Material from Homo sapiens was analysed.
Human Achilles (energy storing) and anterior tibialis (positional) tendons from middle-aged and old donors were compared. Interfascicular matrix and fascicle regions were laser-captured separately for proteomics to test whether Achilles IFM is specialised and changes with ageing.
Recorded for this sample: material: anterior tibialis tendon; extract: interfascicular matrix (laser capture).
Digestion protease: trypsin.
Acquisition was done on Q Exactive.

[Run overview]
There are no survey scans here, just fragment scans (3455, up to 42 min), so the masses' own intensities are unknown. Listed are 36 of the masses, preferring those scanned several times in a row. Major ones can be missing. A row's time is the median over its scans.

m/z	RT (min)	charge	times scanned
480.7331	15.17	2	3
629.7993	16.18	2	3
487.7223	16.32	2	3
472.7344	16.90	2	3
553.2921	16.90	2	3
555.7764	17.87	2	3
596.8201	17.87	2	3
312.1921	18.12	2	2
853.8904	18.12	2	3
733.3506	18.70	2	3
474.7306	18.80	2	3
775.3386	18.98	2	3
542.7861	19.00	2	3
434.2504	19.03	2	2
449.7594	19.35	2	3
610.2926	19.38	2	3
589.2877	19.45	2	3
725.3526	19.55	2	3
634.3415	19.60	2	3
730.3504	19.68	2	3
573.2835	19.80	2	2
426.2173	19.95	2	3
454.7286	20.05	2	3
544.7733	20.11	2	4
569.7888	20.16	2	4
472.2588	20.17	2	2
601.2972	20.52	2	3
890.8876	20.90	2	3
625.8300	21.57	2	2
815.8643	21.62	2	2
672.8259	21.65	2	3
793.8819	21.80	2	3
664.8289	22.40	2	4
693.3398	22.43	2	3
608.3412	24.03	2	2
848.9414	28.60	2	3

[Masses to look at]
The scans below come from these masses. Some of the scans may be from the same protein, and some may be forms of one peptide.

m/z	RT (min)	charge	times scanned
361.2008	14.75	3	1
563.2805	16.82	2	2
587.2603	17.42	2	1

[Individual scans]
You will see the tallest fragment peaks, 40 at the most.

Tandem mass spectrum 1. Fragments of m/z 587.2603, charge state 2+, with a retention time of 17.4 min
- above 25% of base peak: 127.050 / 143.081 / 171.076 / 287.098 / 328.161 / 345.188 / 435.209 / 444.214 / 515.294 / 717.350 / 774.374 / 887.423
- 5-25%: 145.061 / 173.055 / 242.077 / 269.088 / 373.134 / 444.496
Call: DGNP(+15.99)GSDGLP(+15.99)GR
Probability: 75%
Peak assignments: 345.19 (y3); 515.29 (y5); 717.35 (y7); 774.37 (y8); 887.42 (y9); 444.21 (y9²⁺); 173.06 (b2); 287.10 (b3); 328.16 (y3-NH3); 435.21 (y9-H2O²⁺); 269.09 (b3-H2O); 145.06 (a2); 143.08 (int. P(+15.99)G-CO); 171.08 (int. P(+15.99)G); 373.13 (int. P(+15.99)GSD)

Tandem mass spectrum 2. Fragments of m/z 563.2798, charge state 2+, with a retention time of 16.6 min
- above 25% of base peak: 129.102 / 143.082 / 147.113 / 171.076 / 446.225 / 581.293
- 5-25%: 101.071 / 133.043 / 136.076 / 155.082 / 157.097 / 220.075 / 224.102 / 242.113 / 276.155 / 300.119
Call: GP(+15.99)AGPNGIP(+15.99)GEK
Probability: 35%
Peak assignments: 147.11 (y1); 276.16 (y2); 446.23 (y4); 171.08 (b2); 242.11 (b3); 129.10 (y1-H2O); 224.10 (b3-H2O); 143.08 (a2); 155.08 (int. GP); 300.12 (int. P(+15.99)GE)

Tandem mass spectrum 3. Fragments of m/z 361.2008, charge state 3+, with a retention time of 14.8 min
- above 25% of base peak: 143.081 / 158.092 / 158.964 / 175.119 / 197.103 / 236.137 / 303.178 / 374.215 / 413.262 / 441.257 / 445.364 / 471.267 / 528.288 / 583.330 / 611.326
Call: VASRGGHLER
Probability: 85%
Peak assignments: 175.12 (y1); 611.33 (y5); 471.27 (b5); 236.14 (b5²⁺); 528.29 (b6); 158.09 (y1-NH3)

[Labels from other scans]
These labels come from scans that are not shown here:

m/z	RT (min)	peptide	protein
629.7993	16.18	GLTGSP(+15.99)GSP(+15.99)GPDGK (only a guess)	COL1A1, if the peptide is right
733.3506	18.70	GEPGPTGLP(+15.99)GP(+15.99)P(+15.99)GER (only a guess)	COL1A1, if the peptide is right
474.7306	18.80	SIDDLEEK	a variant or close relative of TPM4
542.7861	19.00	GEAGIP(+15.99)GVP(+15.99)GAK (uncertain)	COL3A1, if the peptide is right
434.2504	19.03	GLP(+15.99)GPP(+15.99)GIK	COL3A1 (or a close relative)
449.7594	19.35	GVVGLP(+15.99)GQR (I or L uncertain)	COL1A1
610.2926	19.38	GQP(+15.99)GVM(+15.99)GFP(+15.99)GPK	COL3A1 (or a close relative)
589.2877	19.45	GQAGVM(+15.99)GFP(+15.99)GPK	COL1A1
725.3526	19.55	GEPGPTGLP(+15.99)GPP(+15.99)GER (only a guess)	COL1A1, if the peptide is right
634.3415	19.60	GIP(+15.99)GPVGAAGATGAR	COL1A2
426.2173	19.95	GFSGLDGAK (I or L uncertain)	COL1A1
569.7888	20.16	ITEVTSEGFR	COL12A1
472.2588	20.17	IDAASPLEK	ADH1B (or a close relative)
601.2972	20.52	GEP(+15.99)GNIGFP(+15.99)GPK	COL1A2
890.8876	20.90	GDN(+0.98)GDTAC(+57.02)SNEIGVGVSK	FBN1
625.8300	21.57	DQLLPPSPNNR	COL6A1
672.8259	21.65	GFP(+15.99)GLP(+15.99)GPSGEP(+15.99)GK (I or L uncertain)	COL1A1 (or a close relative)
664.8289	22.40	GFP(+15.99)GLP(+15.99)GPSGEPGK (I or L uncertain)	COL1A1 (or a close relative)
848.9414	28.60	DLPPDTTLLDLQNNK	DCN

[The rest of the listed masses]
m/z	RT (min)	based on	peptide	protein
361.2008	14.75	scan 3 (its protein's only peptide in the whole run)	VASRGGHLER	EML6 (rests on one peptide)
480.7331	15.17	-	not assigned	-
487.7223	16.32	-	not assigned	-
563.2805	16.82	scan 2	GP(+15.99)AGPNGIP(+15.99)GEK (only a guess)	COL3A1, if the peptide is right
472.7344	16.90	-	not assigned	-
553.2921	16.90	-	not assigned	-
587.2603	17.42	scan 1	DGNP(+15.99)GSDGLP(+15.99)GR (uncertain)	COL3A1, if the peptide is right
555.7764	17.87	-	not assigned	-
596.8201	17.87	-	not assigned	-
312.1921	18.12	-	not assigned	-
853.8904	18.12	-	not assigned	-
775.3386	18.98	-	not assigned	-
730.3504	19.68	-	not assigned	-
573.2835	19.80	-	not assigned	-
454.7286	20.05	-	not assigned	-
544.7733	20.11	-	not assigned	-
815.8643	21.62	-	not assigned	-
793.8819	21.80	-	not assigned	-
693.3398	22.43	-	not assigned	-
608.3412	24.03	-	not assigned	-